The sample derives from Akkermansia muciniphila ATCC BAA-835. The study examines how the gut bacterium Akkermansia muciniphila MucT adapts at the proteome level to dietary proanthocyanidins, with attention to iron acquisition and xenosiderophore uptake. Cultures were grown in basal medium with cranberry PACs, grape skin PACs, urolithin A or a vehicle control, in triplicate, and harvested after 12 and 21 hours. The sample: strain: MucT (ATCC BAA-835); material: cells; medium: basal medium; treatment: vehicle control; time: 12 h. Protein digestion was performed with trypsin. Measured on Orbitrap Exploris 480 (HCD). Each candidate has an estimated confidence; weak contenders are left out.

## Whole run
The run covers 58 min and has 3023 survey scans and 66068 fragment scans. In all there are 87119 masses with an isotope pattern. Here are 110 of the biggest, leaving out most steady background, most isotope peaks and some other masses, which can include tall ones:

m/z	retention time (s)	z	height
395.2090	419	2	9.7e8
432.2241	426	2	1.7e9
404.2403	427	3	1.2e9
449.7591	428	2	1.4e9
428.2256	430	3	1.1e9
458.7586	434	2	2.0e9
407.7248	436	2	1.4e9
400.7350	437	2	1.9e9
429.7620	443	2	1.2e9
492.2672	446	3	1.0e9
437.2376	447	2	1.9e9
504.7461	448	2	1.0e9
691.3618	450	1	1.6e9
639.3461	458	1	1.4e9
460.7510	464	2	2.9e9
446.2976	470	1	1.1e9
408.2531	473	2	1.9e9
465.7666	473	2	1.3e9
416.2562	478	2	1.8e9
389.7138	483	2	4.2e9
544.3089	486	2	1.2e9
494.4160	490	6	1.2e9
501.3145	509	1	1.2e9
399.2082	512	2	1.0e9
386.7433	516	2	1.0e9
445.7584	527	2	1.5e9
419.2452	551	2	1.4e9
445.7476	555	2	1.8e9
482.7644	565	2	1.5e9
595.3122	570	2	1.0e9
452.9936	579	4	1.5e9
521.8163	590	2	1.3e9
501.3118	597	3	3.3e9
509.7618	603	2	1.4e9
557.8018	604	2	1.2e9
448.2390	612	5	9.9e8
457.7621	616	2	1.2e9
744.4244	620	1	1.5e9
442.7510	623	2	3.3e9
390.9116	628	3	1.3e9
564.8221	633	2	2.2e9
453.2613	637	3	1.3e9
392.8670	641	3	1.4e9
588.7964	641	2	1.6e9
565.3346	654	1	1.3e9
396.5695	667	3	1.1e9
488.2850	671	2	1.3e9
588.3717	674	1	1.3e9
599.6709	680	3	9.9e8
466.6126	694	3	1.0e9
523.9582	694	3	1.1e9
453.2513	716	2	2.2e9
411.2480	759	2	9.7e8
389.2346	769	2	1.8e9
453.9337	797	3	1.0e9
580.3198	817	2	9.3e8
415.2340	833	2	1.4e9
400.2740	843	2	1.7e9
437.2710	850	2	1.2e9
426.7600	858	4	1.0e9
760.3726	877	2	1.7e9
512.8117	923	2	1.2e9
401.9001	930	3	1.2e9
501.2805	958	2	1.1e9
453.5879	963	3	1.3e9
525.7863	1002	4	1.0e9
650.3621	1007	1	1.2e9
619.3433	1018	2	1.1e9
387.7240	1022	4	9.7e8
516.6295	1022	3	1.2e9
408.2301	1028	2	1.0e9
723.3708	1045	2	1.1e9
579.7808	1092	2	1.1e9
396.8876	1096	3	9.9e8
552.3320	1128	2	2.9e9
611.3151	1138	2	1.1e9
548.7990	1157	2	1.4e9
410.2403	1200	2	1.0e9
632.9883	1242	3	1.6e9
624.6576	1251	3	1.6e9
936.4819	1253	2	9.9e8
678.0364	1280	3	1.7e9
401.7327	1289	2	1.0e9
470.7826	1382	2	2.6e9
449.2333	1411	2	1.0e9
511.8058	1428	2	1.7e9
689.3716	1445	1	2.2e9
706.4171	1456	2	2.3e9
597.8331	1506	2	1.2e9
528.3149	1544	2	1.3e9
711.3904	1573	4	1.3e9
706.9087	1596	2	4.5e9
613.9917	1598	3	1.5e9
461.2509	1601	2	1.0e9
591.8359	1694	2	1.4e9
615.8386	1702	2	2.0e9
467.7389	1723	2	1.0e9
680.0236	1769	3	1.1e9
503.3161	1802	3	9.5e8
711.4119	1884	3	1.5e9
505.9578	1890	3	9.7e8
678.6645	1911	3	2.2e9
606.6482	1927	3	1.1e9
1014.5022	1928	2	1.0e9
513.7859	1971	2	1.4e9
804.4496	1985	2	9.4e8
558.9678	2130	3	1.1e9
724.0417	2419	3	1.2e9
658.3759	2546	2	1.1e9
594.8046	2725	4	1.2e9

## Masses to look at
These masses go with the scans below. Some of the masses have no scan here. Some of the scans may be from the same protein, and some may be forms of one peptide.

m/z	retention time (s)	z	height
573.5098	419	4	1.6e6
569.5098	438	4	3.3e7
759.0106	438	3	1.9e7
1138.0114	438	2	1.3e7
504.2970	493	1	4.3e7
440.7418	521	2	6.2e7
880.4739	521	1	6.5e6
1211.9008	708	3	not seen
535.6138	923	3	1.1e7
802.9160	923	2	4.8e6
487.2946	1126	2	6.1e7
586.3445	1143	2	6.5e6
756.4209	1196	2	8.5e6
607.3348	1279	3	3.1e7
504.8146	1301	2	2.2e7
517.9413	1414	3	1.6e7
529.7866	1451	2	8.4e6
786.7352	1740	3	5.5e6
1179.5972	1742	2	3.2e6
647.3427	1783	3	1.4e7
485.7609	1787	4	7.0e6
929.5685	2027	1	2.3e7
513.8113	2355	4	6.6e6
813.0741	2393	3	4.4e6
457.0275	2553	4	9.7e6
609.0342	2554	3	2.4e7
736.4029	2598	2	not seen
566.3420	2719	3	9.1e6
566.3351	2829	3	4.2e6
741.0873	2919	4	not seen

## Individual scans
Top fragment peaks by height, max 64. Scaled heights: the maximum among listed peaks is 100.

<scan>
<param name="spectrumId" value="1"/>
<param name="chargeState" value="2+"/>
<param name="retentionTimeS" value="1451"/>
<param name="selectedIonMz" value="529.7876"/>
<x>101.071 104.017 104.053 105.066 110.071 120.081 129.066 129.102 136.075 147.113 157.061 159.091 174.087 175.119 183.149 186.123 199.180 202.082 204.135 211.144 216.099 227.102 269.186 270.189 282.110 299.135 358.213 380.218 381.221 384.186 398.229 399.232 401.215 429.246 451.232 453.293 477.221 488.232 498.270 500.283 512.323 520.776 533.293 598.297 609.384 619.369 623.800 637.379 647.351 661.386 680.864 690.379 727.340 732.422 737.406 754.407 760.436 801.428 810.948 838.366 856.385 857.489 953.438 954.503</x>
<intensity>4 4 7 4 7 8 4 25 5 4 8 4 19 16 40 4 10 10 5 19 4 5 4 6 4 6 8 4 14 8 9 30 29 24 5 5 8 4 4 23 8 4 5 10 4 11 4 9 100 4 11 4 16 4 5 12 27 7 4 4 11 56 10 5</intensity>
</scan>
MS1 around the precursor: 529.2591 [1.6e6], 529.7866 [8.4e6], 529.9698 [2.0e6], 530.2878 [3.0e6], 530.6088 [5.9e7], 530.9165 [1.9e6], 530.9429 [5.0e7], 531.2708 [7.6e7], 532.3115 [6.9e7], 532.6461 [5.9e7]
Peak labels:
175.119: y1 +R
401.215: y3 +PE
500.283: y4 +V
647.351: y5 +F
760.436: y6 +I
857.489: y7 +P
429.246: y7^2
202.082: b2 +NS
299.135: b3 +P
384.186: y3-NH3
282.110: b3-NH3
174.087: a2
520.776: parent-H2O^2
183.149: int PI-CO
211.144: int PI
227.102: int PE
358.213: int PIF
120.081: immonium F
Ranking:
- NSPIFVPER (prob. 99%)
Protein: Bifunctional chorismate mutase/prephenate dehydratase (Amuc_0009, B2UL67)
Probably mixed in: KRPAPSPEEFFER/3 at m/z 530.61, with y3 451.232, b4 453.293, y4 598.297, b6 637.379, y5 727.340, y6 856.385, y7 953.438

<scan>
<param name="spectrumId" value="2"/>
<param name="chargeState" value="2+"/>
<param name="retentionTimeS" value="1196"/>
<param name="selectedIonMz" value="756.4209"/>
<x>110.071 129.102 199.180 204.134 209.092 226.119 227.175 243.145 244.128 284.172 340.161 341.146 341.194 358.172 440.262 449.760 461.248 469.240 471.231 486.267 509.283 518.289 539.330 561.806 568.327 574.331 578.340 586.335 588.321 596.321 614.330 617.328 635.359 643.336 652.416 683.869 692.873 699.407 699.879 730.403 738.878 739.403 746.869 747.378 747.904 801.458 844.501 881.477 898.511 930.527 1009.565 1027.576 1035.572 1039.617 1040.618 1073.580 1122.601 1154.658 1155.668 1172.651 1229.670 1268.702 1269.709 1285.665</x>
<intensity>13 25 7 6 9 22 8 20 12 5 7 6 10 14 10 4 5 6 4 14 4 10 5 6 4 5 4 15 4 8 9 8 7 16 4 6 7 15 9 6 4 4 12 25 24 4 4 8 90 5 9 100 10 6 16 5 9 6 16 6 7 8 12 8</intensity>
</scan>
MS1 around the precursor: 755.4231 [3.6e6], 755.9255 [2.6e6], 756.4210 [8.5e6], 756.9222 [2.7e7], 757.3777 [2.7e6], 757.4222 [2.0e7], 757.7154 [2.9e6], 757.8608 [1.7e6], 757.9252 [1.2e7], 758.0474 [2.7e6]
Peak labels:
461.248: y4
574.331: y5 +L
801.458: y7 +QV
898.511: y8 +P
449.760: y8^2
1035.572: y9 +H
518.289: y9^2
1122.601: y10 +S
561.806: y10^2
1285.665: y11 +Y
643.336: y11^2
699.879: y12^2 +L
227.175: b2 +IL
614.330: b5 +YSH
881.477: y8-NH3
509.283: y9-H2O^2
596.321: b5-H2O
199.180: a2
586.335: a5
747.904: parent-NH3^2
110.071: immonium H
Ranking:
- ILYSHPQVLGQTR (prob. 99%)
Protein: Bifunctional chorismate mutase/prephenate dehydratase (Amuc_0009, B2UL67)
Probably mixed in: DKNKPFMLVVGHK/2 at m/z 756.92, with b2 244.128, y2 284.172, y3 341.194, b3 358.172, y4 440.262, b4 486.267, y5 539.330, y6 652.416, y8 930.527, y9 1027.576, b9 1073.580, y10 1155.668, b10 1172.651, b11 1229.670, y11 1269.709

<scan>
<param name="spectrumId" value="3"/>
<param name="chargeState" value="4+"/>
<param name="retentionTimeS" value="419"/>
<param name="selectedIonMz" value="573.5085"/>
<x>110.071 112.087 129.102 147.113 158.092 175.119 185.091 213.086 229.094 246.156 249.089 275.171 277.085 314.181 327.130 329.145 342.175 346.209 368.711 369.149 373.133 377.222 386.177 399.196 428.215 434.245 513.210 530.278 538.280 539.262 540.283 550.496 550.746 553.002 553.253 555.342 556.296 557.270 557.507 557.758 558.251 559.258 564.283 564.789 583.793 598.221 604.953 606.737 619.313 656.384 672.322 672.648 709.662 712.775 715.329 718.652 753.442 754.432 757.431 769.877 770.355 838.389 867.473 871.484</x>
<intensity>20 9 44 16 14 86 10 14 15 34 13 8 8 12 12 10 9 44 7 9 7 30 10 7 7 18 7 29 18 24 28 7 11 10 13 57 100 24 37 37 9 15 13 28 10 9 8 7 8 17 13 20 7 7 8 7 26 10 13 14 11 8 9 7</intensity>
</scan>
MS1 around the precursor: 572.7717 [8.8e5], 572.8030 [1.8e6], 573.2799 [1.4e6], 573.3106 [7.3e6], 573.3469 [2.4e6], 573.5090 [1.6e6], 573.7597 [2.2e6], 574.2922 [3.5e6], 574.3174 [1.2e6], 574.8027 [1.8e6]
Peak labels:
147.113: y1 +K
275.171: y2 +Q
656.384: y5 +PRQ
753.442: y6 +P
377.222: y6^2
867.473: y7 +N
434.245: y7^2
540.283: y9^2 +PD
583.793: y10^2 +S
619.313: y11^2 +A
769.877: y14^2 +GED
838.389: y15^2 +H
559.258: y15^3
604.953: y16^3 +H
672.322: y18^3 +TT
715.329: y19^3 +E
277.085: b2 +M[+15.9949]E
606.737: b11^2
712.775: b13^2 +PD
129.102: y1-H2O
368.711: y6-NH3^2
213.086: b2-CH4SO
598.221: b5-H2O
249.089: a2
557.507: parent-CH4SO^4
327.130: int PDN
373.133: int GEDA
110.071: immonium H
112.087: immonium R-NH3
557.758: parent-CH4SO^4 iso1
Ranking:
- M[+15.9949]ETTHHGEDASPDNPPRQQK (prob. 99%)
Protein: Bifunctional chorismate mutase/prephenate dehydratase (Amuc_0009, B2UL67)

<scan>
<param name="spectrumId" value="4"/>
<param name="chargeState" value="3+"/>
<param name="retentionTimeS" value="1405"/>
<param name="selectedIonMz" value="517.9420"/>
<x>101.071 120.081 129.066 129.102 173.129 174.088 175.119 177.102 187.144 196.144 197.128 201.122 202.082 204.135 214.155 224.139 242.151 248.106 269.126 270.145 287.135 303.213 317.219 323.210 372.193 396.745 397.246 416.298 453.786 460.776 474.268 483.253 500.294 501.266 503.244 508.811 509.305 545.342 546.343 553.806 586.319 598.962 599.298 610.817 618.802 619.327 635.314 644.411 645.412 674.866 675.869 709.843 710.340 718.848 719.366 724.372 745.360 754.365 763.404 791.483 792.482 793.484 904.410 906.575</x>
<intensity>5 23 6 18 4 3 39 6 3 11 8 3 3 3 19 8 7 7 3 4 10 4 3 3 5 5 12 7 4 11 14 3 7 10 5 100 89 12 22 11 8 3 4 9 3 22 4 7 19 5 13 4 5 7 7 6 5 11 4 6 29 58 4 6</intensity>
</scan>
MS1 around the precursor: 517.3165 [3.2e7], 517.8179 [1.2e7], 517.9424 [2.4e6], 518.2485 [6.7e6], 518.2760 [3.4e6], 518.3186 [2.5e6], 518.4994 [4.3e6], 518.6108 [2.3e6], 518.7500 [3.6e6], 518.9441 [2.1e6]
Peak labels:
175.119: y1 +R
460.776: y7^2
553.806: y9^2 +AD
619.327: y10^2 +M
675.869: y11^2 +L
202.082: b2 +NS
745.360: b7
610.817: y10-NH3^2
174.088: a2
Ranking:
- NSLMADIPREHIR (prob. 99%)
Protein: Bifunctional chorismate mutase/prephenate dehydratase (Amuc_0009, B2UL67)
Probably mixed in: QLFVELKR/2 at m/z 516.82, with b2 242.151, y2 303.213, y3 416.298, y4 545.342, y5 644.411, y6 791.483

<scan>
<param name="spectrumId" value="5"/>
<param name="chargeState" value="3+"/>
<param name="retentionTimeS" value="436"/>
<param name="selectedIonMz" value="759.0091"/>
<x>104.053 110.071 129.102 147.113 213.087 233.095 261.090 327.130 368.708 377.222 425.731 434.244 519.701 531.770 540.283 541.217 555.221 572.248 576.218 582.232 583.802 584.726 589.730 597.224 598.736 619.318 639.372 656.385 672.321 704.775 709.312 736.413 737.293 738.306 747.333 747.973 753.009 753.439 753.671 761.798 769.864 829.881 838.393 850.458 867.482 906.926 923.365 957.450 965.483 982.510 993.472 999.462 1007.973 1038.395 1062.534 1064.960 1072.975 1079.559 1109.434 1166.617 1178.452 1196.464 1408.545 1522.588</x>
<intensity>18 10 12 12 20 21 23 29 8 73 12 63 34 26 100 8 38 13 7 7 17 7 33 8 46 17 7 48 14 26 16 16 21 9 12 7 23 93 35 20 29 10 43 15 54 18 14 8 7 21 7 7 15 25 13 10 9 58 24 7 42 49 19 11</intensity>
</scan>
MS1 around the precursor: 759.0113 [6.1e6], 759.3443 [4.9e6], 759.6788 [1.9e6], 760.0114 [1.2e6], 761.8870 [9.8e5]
Against scan 3, the neutral mass is about 16.00 Da lighter. Recurring here: scan 3's y6^2, y7, y7^2, y9^2, y10^2, y11^2, y14^2 and y15^2. Moved by the same mass, divided by the ion's charge: that scan's b2 to 261.090, b11^2 to 598.736, b13^2 to 704.775.
Peak labels:
147.113: y1 +K
656.385: y5
753.439: y6 +P
377.222: y6^2
867.482: y7 +N
434.244: y7^2
982.510: y8 +D
1079.559: y9 +P
540.283: y9^2
583.802: y10^2 +S
619.318: y11^2 +A
769.864: y14^2 +GED
838.393: y15^2 +H
906.926: y16^2 +H
957.450: y17^2 +T
1007.973: y18^2 +T
261.090: b2 +ME
923.365: b8
1038.395: b9 +D
519.701: b9^2
1109.434: b10 +A
555.221: b10^2
1196.464: b11 +S
598.736: b11^2
1408.545: b13 +PD
704.775: b13^2
1522.588: b14 +N
761.798: b14^2
1064.960: b19^2
129.102: y1-H2O
736.413: y6-NH3
368.708: y6-NH3^2
850.458: y7-NH3
425.731: y7-NH3^2
965.483: y8-NH3
1062.534: y9-NH3
531.770: y9-NH3^2
829.881: y15-NH3^2
999.462: y18-NH3^2
582.232: b5-H2O
1178.452: b11-H2O
589.730: b11-H2O^2
233.095: a2
753.009: parent-H2O^3
213.087: int PD
327.130: int PDN
104.053: immonium M
110.071: immonium H
Ranking:
- METTHHGEDASPDNPPRQQK (prob. 99%)
Protein: Bifunctional chorismate mutase/prephenate dehydratase (Amuc_0009, B2UL67)

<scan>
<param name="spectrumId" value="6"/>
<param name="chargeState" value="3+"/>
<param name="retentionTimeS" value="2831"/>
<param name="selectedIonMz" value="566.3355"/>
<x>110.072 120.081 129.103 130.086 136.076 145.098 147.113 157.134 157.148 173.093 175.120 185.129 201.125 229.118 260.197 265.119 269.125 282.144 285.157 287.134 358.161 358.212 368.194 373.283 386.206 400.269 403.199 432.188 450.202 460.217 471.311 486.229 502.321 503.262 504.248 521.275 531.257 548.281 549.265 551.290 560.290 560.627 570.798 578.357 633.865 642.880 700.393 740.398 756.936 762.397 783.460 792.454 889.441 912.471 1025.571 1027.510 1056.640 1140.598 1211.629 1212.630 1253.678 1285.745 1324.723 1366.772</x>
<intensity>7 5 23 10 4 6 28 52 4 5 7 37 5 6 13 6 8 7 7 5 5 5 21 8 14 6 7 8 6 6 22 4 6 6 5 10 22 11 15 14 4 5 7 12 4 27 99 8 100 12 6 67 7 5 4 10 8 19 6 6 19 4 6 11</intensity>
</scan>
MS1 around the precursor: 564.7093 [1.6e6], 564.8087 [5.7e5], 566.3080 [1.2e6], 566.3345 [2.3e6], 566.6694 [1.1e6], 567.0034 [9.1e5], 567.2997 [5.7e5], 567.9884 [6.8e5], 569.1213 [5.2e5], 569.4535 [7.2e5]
Peak labels:
147.113: y1 +K
260.197: y2 +L
373.283: y3 +L
502.321: y4 +E
471.311: y8^2
1056.640: y9 +D
578.357: y10^2 +V
642.880: y11^2 +E
700.393: y12^2 +D
756.936: y13^2 +I
792.454: y14^2 +A
185.129: b2 +LA
129.103: y1-H2O
130.086: y1-NH3
157.134: a2
201.125: int ID-CO
229.118: int ID
358.161: int IDE
Ranking:
- LAIDEVDARIVELLK (prob. 99%)
Protein: Bifunctional chorismate mutase/prephenate dehydratase (Amuc_0009, B2UL67)

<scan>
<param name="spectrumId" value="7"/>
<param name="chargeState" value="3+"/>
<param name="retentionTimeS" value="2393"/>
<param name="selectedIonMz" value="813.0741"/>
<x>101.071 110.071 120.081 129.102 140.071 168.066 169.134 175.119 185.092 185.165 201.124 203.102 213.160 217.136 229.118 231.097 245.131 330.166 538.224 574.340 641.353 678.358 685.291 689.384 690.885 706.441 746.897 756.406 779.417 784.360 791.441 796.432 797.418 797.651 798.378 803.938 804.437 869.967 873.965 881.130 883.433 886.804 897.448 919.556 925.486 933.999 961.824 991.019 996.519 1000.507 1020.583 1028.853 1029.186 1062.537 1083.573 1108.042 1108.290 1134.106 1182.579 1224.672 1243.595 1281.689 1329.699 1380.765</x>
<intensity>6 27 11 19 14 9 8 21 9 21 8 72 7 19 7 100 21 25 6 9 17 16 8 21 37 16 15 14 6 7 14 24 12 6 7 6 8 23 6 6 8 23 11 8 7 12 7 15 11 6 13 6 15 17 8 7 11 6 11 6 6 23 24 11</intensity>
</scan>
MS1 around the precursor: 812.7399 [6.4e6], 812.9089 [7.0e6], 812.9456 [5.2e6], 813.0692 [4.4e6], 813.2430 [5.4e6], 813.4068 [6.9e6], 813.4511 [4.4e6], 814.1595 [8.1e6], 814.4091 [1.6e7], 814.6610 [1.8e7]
Peak labels: no assignments
Ranking: unidentified
Seems to contain ions of: LMVGGFTKIFELNR/2 at m/z 812.95, with y1 175.119, b2 245.131, y5 678.358, y6 791.441, y8 1020.583, y10 1224.672, y11 1281.689, y12 1380.765

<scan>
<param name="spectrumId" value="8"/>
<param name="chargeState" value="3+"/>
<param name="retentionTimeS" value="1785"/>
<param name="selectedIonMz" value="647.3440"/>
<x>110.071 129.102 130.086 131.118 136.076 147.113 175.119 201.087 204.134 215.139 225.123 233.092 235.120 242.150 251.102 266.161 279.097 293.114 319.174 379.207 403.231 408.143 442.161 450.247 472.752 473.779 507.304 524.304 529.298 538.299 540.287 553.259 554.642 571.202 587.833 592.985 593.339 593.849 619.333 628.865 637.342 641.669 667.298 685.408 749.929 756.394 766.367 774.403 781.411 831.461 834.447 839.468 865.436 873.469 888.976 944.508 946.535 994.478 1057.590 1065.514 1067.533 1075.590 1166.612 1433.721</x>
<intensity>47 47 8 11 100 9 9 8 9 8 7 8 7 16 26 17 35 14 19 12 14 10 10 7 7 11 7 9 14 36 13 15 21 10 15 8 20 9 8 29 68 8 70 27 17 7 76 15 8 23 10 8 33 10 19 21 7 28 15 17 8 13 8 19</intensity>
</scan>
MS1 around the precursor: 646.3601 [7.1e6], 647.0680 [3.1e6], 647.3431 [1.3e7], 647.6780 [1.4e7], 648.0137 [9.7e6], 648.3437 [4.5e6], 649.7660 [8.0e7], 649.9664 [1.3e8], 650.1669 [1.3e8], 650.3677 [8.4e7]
Peak labels:
175.119: y1 +R
450.247: y3 +FQ
553.259: y4 +C
667.298: y5 +N
766.367: y6 +V
865.436: y7 +V
994.478: y8 +E
1065.514: y9 +A
1433.721: y13
781.411: y14^2 +K
242.150: b2 +IQ
379.207: b3 +H
507.304: b4 +K
473.779: b9^2
1075.590: b10 +E
538.299: b10^2
587.833: b11^2 +V
225.123: b2-NH3
529.298: b10-H2O^2
641.669: parent-NH3^3
201.087: int AE
215.139: int TL
266.161: int HK
110.071: immonium H
Ranking:
- IQHKPGTLAEVVNCFQR (prob. 99%)
Protein: Bifunctional chorismate mutase/prephenate dehydratase (Amuc_0009, B2UL67)

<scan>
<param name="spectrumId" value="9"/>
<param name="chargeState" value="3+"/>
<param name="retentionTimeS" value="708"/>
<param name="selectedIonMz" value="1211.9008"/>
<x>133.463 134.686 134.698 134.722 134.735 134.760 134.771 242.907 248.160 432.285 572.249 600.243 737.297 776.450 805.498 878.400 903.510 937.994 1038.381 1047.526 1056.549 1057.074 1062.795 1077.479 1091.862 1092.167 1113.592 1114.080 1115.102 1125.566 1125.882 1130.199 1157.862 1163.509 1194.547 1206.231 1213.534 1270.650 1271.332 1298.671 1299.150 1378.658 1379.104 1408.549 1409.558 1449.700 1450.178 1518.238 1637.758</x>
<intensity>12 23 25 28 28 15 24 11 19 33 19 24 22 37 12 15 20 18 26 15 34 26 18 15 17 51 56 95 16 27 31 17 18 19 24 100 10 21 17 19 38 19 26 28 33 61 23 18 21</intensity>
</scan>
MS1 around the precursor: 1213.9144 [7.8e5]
Relative to scan 5, this peptide measures about 1358.68 Da heavier. The peaks in common include that scan's b9 and b13. Moved by the same mass, divided by the ion's charge: scan 5's y6^2 to 1056.549 (y19^2 here), y7^2 to 1113.592 (y20^2 here), y11^2 to 1298.671 (y24^2 here).
Peak labels:
248.160: y2 +TK
432.285: y4 +AL
903.510: y8
1056.549: y19^2
1113.592: y20^2 +N
1298.671: y24^2
600.243: b5
737.297: b6 +H
1038.381: b9 +GED
1408.549: b13
1163.509: b21-H2O^2
572.249: a5
1206.231: parent-NH3^3
1409.558: b13 iso1
Ranking:
- METTHHGEDASPDNPPRQQKSGNTDEQTIALTK (prob. 90%)
Protein: Bifunctional chorismate mutase/prephenate dehydratase (Amuc_0009, B2UL67)

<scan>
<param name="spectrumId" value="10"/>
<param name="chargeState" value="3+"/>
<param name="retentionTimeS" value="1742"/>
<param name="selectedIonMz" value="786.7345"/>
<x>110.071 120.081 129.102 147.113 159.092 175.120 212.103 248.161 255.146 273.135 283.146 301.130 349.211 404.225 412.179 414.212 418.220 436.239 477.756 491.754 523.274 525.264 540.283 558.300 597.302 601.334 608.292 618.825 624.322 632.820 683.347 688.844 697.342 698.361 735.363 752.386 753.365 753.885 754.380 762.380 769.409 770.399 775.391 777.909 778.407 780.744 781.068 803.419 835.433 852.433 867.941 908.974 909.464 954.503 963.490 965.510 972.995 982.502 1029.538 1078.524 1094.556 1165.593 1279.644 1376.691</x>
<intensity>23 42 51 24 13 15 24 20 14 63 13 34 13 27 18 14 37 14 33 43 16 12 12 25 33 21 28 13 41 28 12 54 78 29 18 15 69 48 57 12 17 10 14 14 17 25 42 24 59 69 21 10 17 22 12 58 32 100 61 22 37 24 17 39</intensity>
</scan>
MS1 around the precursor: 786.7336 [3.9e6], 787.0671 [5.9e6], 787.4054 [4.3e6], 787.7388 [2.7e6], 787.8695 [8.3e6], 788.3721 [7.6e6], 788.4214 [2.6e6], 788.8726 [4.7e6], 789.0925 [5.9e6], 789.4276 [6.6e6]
Peak labels:
147.113: y1 +K
248.161: y2 +T
349.211: y3 +T
436.239: y4 +S
523.274: y5 +S
624.322: y6 +T
753.365: y7 +E
852.433: y8 +V
965.510: y9 +L
1094.556: y10 +E
1165.593: y11 +A
1279.644: y12 +N
1376.691: y13 +P
688.844: y13^2
762.380: y14^2 +F
908.974: y16^2 +RH
972.995: y17^2 +Q
1029.538: y18^2 +I
301.130: b2 +NW
414.212: b3 +I
835.433: b6 +QRH
418.220: b6^2
982.502: b7 +F
491.754: b7^2
540.283: b8^2 +P
597.302: b9^2 +N
632.820: b10^2 +A
697.342: b11^2 +E
753.885: b12^2 +L
803.419: b13^2 +V
867.941: b14^2 +E
129.102: y1-H2O
735.363: y7-H2O
909.464: b15-H2O^2
273.135: a2
954.503: a7
781.068: parent-NH3^3
212.103: int PN
525.264: int PNAEL
110.071: immonium H
120.081: immonium F
159.092: immonium W
Ranking:
- NWIQRHFPNAELVETSSTTK (prob. 99%)
Protein: Bifunctional chorismate mutase/prephenate dehydratase (Amuc_0009, B2UL67)

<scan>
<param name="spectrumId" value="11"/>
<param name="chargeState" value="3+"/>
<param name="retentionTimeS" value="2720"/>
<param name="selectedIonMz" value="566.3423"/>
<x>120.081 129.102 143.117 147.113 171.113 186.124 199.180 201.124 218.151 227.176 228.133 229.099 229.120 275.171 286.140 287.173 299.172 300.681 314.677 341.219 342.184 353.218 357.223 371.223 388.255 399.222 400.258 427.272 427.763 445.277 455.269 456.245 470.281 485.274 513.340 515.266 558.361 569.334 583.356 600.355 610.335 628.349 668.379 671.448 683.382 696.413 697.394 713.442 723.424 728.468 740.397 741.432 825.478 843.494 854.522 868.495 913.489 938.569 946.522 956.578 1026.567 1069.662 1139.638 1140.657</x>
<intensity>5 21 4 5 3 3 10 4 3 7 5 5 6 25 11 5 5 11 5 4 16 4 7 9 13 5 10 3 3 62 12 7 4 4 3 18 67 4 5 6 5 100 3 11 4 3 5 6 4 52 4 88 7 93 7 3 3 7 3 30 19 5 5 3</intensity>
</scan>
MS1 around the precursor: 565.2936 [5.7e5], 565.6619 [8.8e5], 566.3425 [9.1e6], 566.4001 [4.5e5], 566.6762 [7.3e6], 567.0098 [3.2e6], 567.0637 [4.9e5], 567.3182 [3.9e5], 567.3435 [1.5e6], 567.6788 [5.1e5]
Peak labels:
147.113: y1 +K
218.151: y2 +A
275.171: y3 +G
388.255: y4 +I
445.277: y5 +G
558.361: y6 +L
671.448: y7 +L
728.468: y8 +G
843.494: y9 +D
956.578: y10 +L
1069.662: y11 +L
287.173: b3 +TGK
515.266: b5 +PM
628.349: b6 +I
314.677: b6^2
741.432: b7 +L
371.223: b7^2
854.522: b8 +L
427.763: b8^2
485.274: b9^2 +D
1026.567: b10 +G
129.102: y1-H2O
201.124: y2-NH3
825.478: y9-H2O
938.569: y10-H2O
470.281: y10-NH3^2
610.335: b6-H2O
723.424: b7-H2O
600.355: a6
713.442: a7
143.117: int GL-CO
171.113: int GL
186.124: int GK
199.180: int IL-CO
227.176: int IL
228.133: int GIG
229.099: int PM
229.120: int LD
286.140: int LDG
299.172: int GIGA
341.219: int GLLG
342.184: int PMI
399.222: int LLDG
455.269: int PMIL
683.382: int PMILLD
Ranking:
- TGKPMILLDGLLGIGAK (prob. 99%)
Protein: ADP-dependent (S)-NAD(P)H-hydrate dehydratase (nnrD, B2URH2)

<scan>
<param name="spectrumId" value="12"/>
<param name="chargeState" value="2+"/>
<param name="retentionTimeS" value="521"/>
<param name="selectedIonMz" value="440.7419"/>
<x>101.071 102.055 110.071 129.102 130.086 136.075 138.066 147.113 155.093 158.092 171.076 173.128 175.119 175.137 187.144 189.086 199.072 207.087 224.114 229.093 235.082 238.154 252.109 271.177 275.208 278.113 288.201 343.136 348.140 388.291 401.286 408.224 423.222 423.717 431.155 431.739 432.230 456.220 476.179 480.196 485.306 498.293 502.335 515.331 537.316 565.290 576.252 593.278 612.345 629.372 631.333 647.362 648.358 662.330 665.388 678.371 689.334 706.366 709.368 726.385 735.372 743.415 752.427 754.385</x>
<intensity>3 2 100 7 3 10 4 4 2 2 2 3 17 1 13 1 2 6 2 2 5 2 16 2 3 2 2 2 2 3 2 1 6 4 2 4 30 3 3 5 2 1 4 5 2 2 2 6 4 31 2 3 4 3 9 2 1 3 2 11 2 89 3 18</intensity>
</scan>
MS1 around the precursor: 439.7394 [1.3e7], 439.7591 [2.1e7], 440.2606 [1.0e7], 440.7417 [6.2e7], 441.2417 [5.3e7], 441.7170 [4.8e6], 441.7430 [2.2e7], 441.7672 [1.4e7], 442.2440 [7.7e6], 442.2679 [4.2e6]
Peak labels:
175.119: y1 +R
288.201: y2 +I
401.286: y3 +L
515.331: y4 +N
629.372: y5 +N
743.415: y6 +N
252.109: b2 +HN
480.196: b4 +NN
593.278: b5 +L
706.366: b6 +I
158.092: y1-NH3
271.177: y2-NH3
612.345: y5-NH3
726.385: y6-NH3
235.082: b2-NH3
348.140: b3-H2O
576.252: b5-NH3
689.334: b6-NH3
224.114: a2
678.371: a6
431.739: parent-H2O^2
432.230: parent-NH3^2
229.093: int NN
343.136: int NNN
456.220: int NNNL
110.071: immonium H
Ranking:
- HNNNLIR (prob. 99%)
Protein: Bifunctional chorismate mutase/prephenate dehydratase (Amuc_0009, B2UL67)

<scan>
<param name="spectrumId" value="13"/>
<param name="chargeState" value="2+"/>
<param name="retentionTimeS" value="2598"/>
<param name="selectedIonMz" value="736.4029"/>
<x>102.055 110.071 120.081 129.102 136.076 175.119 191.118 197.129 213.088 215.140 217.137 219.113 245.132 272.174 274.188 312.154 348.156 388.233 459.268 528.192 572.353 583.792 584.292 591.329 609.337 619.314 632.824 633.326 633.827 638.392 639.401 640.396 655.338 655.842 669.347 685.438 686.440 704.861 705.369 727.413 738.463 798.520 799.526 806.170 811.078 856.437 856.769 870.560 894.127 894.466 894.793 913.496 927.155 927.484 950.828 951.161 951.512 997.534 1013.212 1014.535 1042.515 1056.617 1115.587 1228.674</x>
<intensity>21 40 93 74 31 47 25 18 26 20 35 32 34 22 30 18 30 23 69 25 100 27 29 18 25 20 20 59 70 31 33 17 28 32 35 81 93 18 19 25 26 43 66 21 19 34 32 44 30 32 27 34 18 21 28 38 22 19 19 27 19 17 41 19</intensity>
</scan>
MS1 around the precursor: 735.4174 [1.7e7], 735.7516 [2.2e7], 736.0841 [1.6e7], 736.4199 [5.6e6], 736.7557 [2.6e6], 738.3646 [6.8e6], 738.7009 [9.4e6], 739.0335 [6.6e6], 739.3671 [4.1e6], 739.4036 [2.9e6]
Peak labels: no assignments
Ranking: no reliable match
Seems to contain ions of: VPDVKVVPDAEDAALLLANVR/3 at m/z 735.42, with y1 175.119, b2 197.129, y2 274.188, b3 312.154, y3 388.233, y4 459.268, y5 572.353, y6 685.438, y7 798.520

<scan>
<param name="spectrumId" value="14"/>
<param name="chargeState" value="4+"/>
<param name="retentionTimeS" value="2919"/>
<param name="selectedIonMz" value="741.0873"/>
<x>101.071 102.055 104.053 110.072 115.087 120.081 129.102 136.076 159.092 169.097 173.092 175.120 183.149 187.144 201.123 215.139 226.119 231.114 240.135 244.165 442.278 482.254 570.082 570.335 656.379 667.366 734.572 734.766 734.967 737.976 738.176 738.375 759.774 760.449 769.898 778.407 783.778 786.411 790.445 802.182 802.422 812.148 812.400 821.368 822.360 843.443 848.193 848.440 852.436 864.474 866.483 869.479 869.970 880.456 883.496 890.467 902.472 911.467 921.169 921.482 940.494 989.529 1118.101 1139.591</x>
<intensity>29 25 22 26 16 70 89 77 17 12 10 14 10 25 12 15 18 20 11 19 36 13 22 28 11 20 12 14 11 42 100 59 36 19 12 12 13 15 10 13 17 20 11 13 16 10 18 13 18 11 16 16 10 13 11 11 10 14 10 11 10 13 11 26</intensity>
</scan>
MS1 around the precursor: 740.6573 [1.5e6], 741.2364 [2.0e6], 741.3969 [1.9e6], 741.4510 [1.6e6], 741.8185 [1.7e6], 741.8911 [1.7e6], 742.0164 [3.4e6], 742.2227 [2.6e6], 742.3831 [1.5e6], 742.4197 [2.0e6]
Peak labels: no assignments
Ranking: not identified

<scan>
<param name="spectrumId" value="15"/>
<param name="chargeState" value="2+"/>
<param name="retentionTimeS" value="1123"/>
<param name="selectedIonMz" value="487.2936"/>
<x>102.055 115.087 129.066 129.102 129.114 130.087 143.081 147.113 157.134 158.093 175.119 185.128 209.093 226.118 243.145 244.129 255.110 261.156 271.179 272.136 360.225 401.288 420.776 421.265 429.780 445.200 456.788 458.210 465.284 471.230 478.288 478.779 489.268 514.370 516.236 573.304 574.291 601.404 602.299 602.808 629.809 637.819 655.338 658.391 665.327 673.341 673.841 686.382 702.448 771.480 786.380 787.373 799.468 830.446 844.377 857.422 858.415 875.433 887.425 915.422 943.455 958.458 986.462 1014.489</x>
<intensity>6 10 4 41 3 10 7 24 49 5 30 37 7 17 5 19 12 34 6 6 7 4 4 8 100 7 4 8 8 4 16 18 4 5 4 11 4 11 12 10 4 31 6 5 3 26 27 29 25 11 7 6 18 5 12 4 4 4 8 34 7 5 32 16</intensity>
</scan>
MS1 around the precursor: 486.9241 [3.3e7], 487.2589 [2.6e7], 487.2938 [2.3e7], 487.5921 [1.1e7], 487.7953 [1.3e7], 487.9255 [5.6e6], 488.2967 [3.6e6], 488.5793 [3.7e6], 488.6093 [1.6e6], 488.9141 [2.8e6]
Peak labels:
175.119: y1 +R
401.288: y3 +LI
514.370: y4 +L
601.404: y5 +S
702.448: y6 +T
429.780: y7^2 +R
272.136: b2 +DR
573.304: b5 +TSL
686.382: b6 +L
799.468: b7 +I
158.093: y1-NH3
271.179: y2-NH3
420.776: y7-H2O^2
421.265: y7-NH3^2
255.110: b2-NH3
658.391: a6
478.288: parent-H2O^2
478.779: parent-NH3^2
129.114: immonium R
Ranking:
- DRTSLLIR (prob. 99%)
Protein: Bifunctional chorismate mutase/prephenate dehydratase (Amuc_0009, B2UL67)

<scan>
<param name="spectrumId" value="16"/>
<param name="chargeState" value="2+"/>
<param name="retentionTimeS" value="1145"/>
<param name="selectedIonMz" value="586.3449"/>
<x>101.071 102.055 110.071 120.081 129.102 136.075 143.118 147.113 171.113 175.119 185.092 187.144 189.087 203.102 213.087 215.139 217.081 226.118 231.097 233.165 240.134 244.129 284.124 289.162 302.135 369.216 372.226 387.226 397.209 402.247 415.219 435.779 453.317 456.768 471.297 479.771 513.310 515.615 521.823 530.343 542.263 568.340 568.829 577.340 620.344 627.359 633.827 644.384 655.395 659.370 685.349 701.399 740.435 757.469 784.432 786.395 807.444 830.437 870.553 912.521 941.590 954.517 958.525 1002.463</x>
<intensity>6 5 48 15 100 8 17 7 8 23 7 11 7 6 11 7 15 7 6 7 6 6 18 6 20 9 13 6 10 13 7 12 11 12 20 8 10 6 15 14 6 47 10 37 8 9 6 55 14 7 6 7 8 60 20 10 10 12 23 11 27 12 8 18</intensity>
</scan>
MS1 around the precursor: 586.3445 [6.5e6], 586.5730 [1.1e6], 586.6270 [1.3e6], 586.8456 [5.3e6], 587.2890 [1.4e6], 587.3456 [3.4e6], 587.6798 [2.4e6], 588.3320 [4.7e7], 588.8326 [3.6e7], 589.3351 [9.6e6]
Peak labels:
175.119: y1 +R
289.162: y2 +N
402.247: y3 +L
530.343: y4 +K
644.384: y5 +N
757.469: y6 +L
870.553: y7 +L
435.779: y7^2
941.590: y8 +A
471.297: y8^2
521.823: y9^2 +T
231.097: b2 +ET
302.135: b3 +A
415.219: b4 +L
513.310: y4-NH3
627.359: y5-NH3
740.435: y6-NH3
213.087: b2-H2O
284.124: b3-H2O
397.209: b4-H2O
102.055: a1
203.102: a2
387.226: a4
577.340: parent-H2O^2
Ranking:
- ETALLNKLNR (prob. 99%)
Protein: Bifunctional chorismate mutase/prephenate dehydratase (Amuc_0009, B2UL67)

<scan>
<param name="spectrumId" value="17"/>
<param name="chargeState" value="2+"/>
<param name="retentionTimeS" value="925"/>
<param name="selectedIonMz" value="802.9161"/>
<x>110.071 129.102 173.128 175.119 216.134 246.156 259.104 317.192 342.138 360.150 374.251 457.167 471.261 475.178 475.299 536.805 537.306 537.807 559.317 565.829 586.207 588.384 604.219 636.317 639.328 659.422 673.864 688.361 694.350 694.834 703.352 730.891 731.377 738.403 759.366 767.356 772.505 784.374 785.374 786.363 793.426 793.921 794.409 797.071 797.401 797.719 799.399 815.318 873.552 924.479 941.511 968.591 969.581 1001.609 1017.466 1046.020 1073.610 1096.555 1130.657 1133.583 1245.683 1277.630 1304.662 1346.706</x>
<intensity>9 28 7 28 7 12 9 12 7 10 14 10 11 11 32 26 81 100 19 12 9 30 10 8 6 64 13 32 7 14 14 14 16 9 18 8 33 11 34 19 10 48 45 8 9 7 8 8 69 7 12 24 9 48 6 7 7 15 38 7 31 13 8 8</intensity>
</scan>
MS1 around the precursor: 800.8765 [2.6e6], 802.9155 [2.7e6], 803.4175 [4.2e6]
Peak labels:
175.119: y1 +R
246.156: y2 +A
374.251: y3 +K
475.299: y4 +T
588.384: y5 +L
659.422: y6 +A
772.505: y7 +I
873.552: y8 +T
1001.609: y9 +Q
1130.657: y10 +E
565.829: y10^2
1245.683: y11 +D
673.864: y12^2 +T
730.891: y13^2 +N
259.104: b3 +SGN
360.150: b4 +T
475.178: b5 +D
604.219: b6 +E
342.138: b4-H2O
457.167: b5-H2O
586.207: b6-H2O
815.318: b8-H2O
793.921: parent-H2O^2
794.409: parent-NH3^2
Ranking:
- SGNTDEQTIALTKAR (prob. 99%)
Protein: Bifunctional chorismate mutase/prephenate dehydratase (Amuc_0009, B2UL67)

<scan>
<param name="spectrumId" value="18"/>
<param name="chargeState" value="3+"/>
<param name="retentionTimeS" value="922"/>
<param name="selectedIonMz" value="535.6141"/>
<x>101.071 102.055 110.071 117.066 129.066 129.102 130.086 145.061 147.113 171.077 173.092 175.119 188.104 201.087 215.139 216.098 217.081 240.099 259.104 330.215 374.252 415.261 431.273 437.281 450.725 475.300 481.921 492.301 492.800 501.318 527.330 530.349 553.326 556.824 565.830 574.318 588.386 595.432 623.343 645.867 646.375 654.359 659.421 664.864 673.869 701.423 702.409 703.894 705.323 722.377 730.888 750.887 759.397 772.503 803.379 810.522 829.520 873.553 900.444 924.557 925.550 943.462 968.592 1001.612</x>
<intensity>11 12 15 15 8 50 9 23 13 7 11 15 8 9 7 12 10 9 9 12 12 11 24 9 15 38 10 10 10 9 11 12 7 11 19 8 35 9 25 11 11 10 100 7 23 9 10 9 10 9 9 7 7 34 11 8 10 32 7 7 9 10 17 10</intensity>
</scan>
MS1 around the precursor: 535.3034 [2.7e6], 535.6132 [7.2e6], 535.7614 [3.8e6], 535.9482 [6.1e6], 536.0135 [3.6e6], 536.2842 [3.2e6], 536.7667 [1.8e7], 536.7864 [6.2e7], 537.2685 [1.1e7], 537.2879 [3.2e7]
Same neutral mass as scan 17, in a different charge state and at about the same time. Recurring here: that scan's y5, y6, y7, y8, y9, y10^2, y12^2 and y13^2.
Peak labels:
175.119: y1 +R
374.252: y3 +KA
475.300: y4 +T
588.386: y5 +L
659.421: y6 +A
330.215: y6^2
772.503: y7 +I
873.553: y8 +T
437.281: y8^2
1001.612: y9 +Q
565.830: y10^2 +E
623.343: y11^2 +D
673.869: y12^2 +T
730.888: y13^2 +N
759.397: y14^2 +G
145.061: b2 +SG
259.104: b3 +N
492.301: y9-H2O^2
492.800: y9-NH3^2
556.824: y10-H2O^2
664.864: y12-H2O^2
722.377: y13-NH3^2
750.887: y14-NH3^2
117.066: a2
188.104: int NT-CO
215.139: int TI
216.098: int NT
217.081: int TD
101.071: immonium Q
102.055: immonium E
Ranking:
- SGNTDEQTIALTKAR (prob. 99%)
Protein: Bifunctional chorismate mutase/prephenate dehydratase (Amuc_0009, B2UL67)

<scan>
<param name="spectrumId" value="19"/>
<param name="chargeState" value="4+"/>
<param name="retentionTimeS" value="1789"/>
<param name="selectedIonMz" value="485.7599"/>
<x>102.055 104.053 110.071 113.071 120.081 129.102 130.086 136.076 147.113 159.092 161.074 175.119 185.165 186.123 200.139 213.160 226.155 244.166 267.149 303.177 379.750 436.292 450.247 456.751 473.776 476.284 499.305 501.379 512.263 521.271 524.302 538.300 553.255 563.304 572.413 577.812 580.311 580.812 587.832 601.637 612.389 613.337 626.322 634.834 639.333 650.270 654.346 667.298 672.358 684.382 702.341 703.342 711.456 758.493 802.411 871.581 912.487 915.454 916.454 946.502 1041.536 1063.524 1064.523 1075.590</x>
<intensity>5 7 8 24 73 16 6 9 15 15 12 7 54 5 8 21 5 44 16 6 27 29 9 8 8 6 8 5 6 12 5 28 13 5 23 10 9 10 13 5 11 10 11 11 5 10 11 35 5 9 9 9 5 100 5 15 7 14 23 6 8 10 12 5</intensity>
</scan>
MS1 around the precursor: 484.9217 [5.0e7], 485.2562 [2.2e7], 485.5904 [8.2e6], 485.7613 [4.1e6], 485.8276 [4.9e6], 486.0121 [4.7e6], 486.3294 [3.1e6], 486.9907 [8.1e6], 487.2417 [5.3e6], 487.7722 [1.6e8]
The same neutral mass as scan 8, in a different charge state and at about the same time. The peaks in common include that scan's b9^2, b10, b10^2, b11^2, y1, y3, y4 and y5.
Peak labels:
175.119: y1 +R
303.177: y2 +Q
450.247: y3 +F
553.255: y4 +C
667.298: y5 +N
521.271: y14^3
473.776: b9^2
1075.590: b10 +E
538.300: b10^2
587.832: b11^2 +V
650.270: y5-NH3
102.055: immonium E
110.071: immonium H
120.081: immonium F
Ranking:
- IQHKPGTLAEVVNCFQR (prob. 99%)
Protein: Bifunctional chorismate mutase/prephenate dehydratase (Amuc_0009, B2UL67)

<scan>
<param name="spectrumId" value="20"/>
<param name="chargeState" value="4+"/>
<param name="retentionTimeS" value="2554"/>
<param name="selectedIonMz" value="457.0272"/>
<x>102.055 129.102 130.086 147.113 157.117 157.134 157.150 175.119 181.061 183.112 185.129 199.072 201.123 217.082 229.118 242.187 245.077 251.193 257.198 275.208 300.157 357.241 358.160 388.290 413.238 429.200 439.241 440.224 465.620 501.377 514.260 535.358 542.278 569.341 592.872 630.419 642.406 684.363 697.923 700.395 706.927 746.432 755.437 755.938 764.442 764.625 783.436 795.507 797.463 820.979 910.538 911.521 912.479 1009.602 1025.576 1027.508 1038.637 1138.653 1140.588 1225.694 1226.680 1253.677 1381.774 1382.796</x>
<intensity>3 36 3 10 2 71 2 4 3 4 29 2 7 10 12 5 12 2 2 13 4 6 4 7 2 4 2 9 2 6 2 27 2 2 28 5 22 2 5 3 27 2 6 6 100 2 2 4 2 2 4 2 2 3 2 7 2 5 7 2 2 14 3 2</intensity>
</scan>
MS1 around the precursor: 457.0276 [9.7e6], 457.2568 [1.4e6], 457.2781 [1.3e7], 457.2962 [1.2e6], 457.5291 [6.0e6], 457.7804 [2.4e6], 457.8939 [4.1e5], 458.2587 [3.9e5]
Relative to scan 6, this peptide measures about 128.10 Da heavier. Shared peaks include that scan's b2 and y1. Shifted by that mass, divided by the ion's charge: that scan's y2 to 388.290 (y3 here), y3 to 501.377 (y4 here), y4 to 630.419 (y5 here), y8^2 to 535.358 (y9^2 here), y10^2 to 642.406 (y11^2 here).
Peak labels:
147.113: y1 +K
275.208: y2 +K
388.290: y3 +L
501.377: y4 +L
251.193: y4^2
630.419: y5 +E
535.358: y9^2
357.241: y9^3
592.872: y10^2 +D
642.406: y11^2 +V
706.927: y12^2 +E
764.442: y13^2 +D
820.979: y14^2 +I
185.129: b2 +LA
413.238: b4 +ID
542.278: b5 +E
129.102: y1-H2O
130.086: y1-NH3
257.198: y2-H2O
697.923: y12-H2O^2
755.437: y13-H2O^2
157.134: a2
201.123: int ID-CO
217.082: int DE-CO
229.118: int ID
242.187: int LK
245.077: int DE
300.157: int AID
358.160: int IDE
429.200: int AIDE
102.055: immonium E
755.938: y13-H2O^2 iso1
Ranking:
- LAIDEVDARIVELLKK (prob. 99%)
Protein: Bifunctional chorismate mutase/prephenate dehydratase (Amuc_0009, B2UL67)

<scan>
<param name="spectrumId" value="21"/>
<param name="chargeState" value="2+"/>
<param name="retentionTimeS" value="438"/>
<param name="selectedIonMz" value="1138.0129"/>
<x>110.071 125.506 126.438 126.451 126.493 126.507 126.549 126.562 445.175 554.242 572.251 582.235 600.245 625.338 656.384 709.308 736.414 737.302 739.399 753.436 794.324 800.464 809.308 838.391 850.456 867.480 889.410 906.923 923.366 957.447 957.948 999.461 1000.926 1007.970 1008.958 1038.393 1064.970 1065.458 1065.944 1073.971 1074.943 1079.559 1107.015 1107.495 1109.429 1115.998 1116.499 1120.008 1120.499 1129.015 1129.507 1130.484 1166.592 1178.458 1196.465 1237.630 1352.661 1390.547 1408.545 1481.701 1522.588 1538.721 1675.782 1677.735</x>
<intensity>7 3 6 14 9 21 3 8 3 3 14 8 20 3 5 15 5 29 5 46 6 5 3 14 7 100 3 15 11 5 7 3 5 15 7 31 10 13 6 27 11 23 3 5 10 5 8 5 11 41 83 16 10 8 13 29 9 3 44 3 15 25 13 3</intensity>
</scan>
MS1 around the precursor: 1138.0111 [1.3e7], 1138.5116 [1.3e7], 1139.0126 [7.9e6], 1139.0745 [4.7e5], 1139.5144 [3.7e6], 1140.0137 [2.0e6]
The same neutral mass as scan 5, in a different charge state and at about the same time. Recurring here: scan 5's y5, y6, y7, y9, y15^2, y16^2, y17^2 and y18^2.
Peak labels:
656.384: y5
753.436: y6 +P
867.480: y7 +N
1079.559: y9 +PD
1166.592: y10 +S
1237.630: y11 +A
1352.661: y12 +D
1481.701: y13 +E
1538.721: y14 +G
1675.782: y15 +H
838.391: y15^2
906.923: y16^2 +H
957.447: y17^2 +T
1007.970: y18^2 +T
600.245: b5
737.302: b6 +H
794.324: b7 +G
923.366: b8 +E
1038.393: b9 +D
1109.429: b10 +A
1196.465: b11 +S
1408.545: b13 +PD
1522.588: b14 +N
1000.926: b18^2
736.414: y6-NH3
850.456: y7-NH3
999.461: y18-NH3^2
445.175: b4-H2O
582.235: b5-H2O
1178.458: b11-H2O
572.251: a5
709.308: a6
1129.015: parent-H2O^2
1129.507: parent-NH3^2
110.071: immonium H
957.948: y17^2 iso1
Ranking:
- METTHHGEDASPDNPPRQQK (prob. 99%)
Protein: Bifunctional chorismate mutase/prephenate dehydratase (Amuc_0009, B2UL67)

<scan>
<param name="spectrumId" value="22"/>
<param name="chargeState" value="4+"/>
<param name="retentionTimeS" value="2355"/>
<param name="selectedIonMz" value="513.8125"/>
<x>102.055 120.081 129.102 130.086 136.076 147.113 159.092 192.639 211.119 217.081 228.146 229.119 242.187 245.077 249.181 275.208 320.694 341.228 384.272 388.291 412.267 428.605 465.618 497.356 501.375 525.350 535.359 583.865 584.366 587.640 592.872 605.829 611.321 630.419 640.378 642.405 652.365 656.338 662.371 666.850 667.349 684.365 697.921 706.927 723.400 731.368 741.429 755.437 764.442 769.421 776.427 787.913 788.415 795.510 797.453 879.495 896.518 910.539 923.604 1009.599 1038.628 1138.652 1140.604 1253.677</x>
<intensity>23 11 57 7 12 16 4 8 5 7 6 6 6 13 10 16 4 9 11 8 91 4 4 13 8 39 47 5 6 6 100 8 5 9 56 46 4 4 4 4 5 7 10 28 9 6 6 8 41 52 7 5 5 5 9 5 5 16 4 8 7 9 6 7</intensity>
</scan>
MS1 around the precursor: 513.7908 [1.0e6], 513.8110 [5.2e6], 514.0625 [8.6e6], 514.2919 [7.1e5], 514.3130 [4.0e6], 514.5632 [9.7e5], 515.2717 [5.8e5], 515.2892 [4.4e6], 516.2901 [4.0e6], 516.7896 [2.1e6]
Compared with scan 20, the neutral mass is about 227.14 Da heavier. Recurring here: that scan's y3, y4, y5, y9^2, y10^2, y11^2, y12^2 and y13^2. Moved by the same mass: scan 20's b2 to 412.267 (b4 here), b4 to 640.378 (b6 here), b5 to 769.421 (b7 here).
Peak labels:
147.113: y1 +K
275.208: y2 +K
388.291: y3 +L
501.375: y4 +L
630.419: y5 +E
535.359: y9^2
592.872: y10^2 +D
642.405: y11^2 +V
428.605: y11^3
706.927: y12^2 +E
764.442: y13^2 +D
228.146: b2 +AR
341.228: b3 +L
412.267: b4 +A
525.350: b5 +I
640.378: b6 +D
320.694: b6^2
769.421: b7 +E
605.829: b11^2
662.371: b12^2 +I
776.427: b14^2 +VE
129.102: y1-H2O
130.086: y1-NH3
583.865: y10-H2O^2
697.921: y12-H2O^2
755.437: y13-H2O^2
211.119: b2-NH3
384.272: a4
497.356: a5
741.429: a7
217.081: int DE-CO
229.119: int ID
242.187: int LK
245.077: int DE
102.055: immonium E
584.366: y10-H2O^2 iso1
Ranking:
- ARLAIDEVDARIVELLKK (prob. 99%)
Protein: Bifunctional chorismate mutase/prephenate dehydratase (Amuc_0009, B2UL67)

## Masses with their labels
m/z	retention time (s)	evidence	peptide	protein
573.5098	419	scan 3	M[+15.9949]ETTHHGEDASPDNPPRQQK	Bifunctional chorismate mutase/prephenate dehydratase (B2UL67)
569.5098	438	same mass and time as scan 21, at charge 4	METTHHGEDASPDNPPRQQK	Bifunctional chorismate mutase/prephenate dehydratase (B2UL67)
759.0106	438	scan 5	METTHHGEDASPDNPPRQQK	Bifunctional chorismate mutase/prephenate dehydratase (B2UL67)
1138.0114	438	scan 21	METTHHGEDASPDNPPRQQK	Bifunctional chorismate mutase/prephenate dehydratase (B2UL67)
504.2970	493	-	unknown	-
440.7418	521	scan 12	HNNNLIR	Bifunctional chorismate mutase/prephenate dehydratase (B2UL67)
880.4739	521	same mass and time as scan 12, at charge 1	HNNNLIR	Bifunctional chorismate mutase/prephenate dehydratase (B2UL67)
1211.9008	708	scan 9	METTHHGEDASPDNPPRQQKSGNTDEQTIALTK	Bifunctional chorismate mutase/prephenate dehydratase (B2UL67)
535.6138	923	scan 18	SGNTDEQTIALTKAR	Bifunctional chorismate mutase/prephenate dehydratase (B2UL67)
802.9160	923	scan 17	SGNTDEQTIALTKAR	Bifunctional chorismate mutase/prephenate dehydratase (B2UL67)
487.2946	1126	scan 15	DRTSLLIR	Bifunctional chorismate mutase/prephenate dehydratase (B2UL67)
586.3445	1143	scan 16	ETALLNKLNR	Bifunctional chorismate mutase/prephenate dehydratase (B2UL67)
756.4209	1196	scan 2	ILYSHPQVLGQTR	Bifunctional chorismate mutase/prephenate dehydratase (B2UL67)
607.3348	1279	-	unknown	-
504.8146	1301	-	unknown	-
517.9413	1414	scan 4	NSLMADIPREHIR	Bifunctional chorismate mutase/prephenate dehydratase (B2UL67)
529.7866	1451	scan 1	NSPIFVPER	Bifunctional chorismate mutase/prephenate dehydratase (B2UL67)
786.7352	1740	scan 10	NWIQRHFPNAELVETSSTTK	Bifunctional chorismate mutase/prephenate dehydratase (B2UL67)
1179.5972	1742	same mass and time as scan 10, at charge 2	NWIQRHFPNAELVETSSTTK	Bifunctional chorismate mutase/prephenate dehydratase (B2UL67)
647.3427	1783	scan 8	IQHKPGTLAEVVNCFQR	Bifunctional chorismate mutase/prephenate dehydratase (B2UL67)
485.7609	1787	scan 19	IQHKPGTLAEVVNCFQR	Bifunctional chorismate mutase/prephenate dehydratase (B2UL67)
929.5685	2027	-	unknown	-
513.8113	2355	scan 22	ARLAIDEVDARIVELLKK	Bifunctional chorismate mutase/prephenate dehydratase (B2UL67)
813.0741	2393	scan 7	unknown	-
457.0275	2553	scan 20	LAIDEVDARIVELLKK	Bifunctional chorismate mutase/prephenate dehydratase (B2UL67)
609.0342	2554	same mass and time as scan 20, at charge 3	LAIDEVDARIVELLKK	Bifunctional chorismate mutase/prephenate dehydratase (B2UL67)
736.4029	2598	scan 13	unknown	-
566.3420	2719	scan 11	TGKPMILLDGLLGIGAK	nnrD
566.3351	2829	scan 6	LAIDEVDARIVELLK	Bifunctional chorismate mutase/prephenate dehydratase (B2UL67)
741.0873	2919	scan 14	unknown	-

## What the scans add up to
- Scans 1, 2, 3, 4, 5, 6, 8, 9, 10, 12, 15, 16, 17, 18, 19, 20, 21 and 22: 14 peptides of Bifunctional chorismate mutase/prephenate dehydratase (Amuc_0009, B2UL67). These scans cover residues 1-51, 67-85, 197-242 and 300-331 of its 385 residues.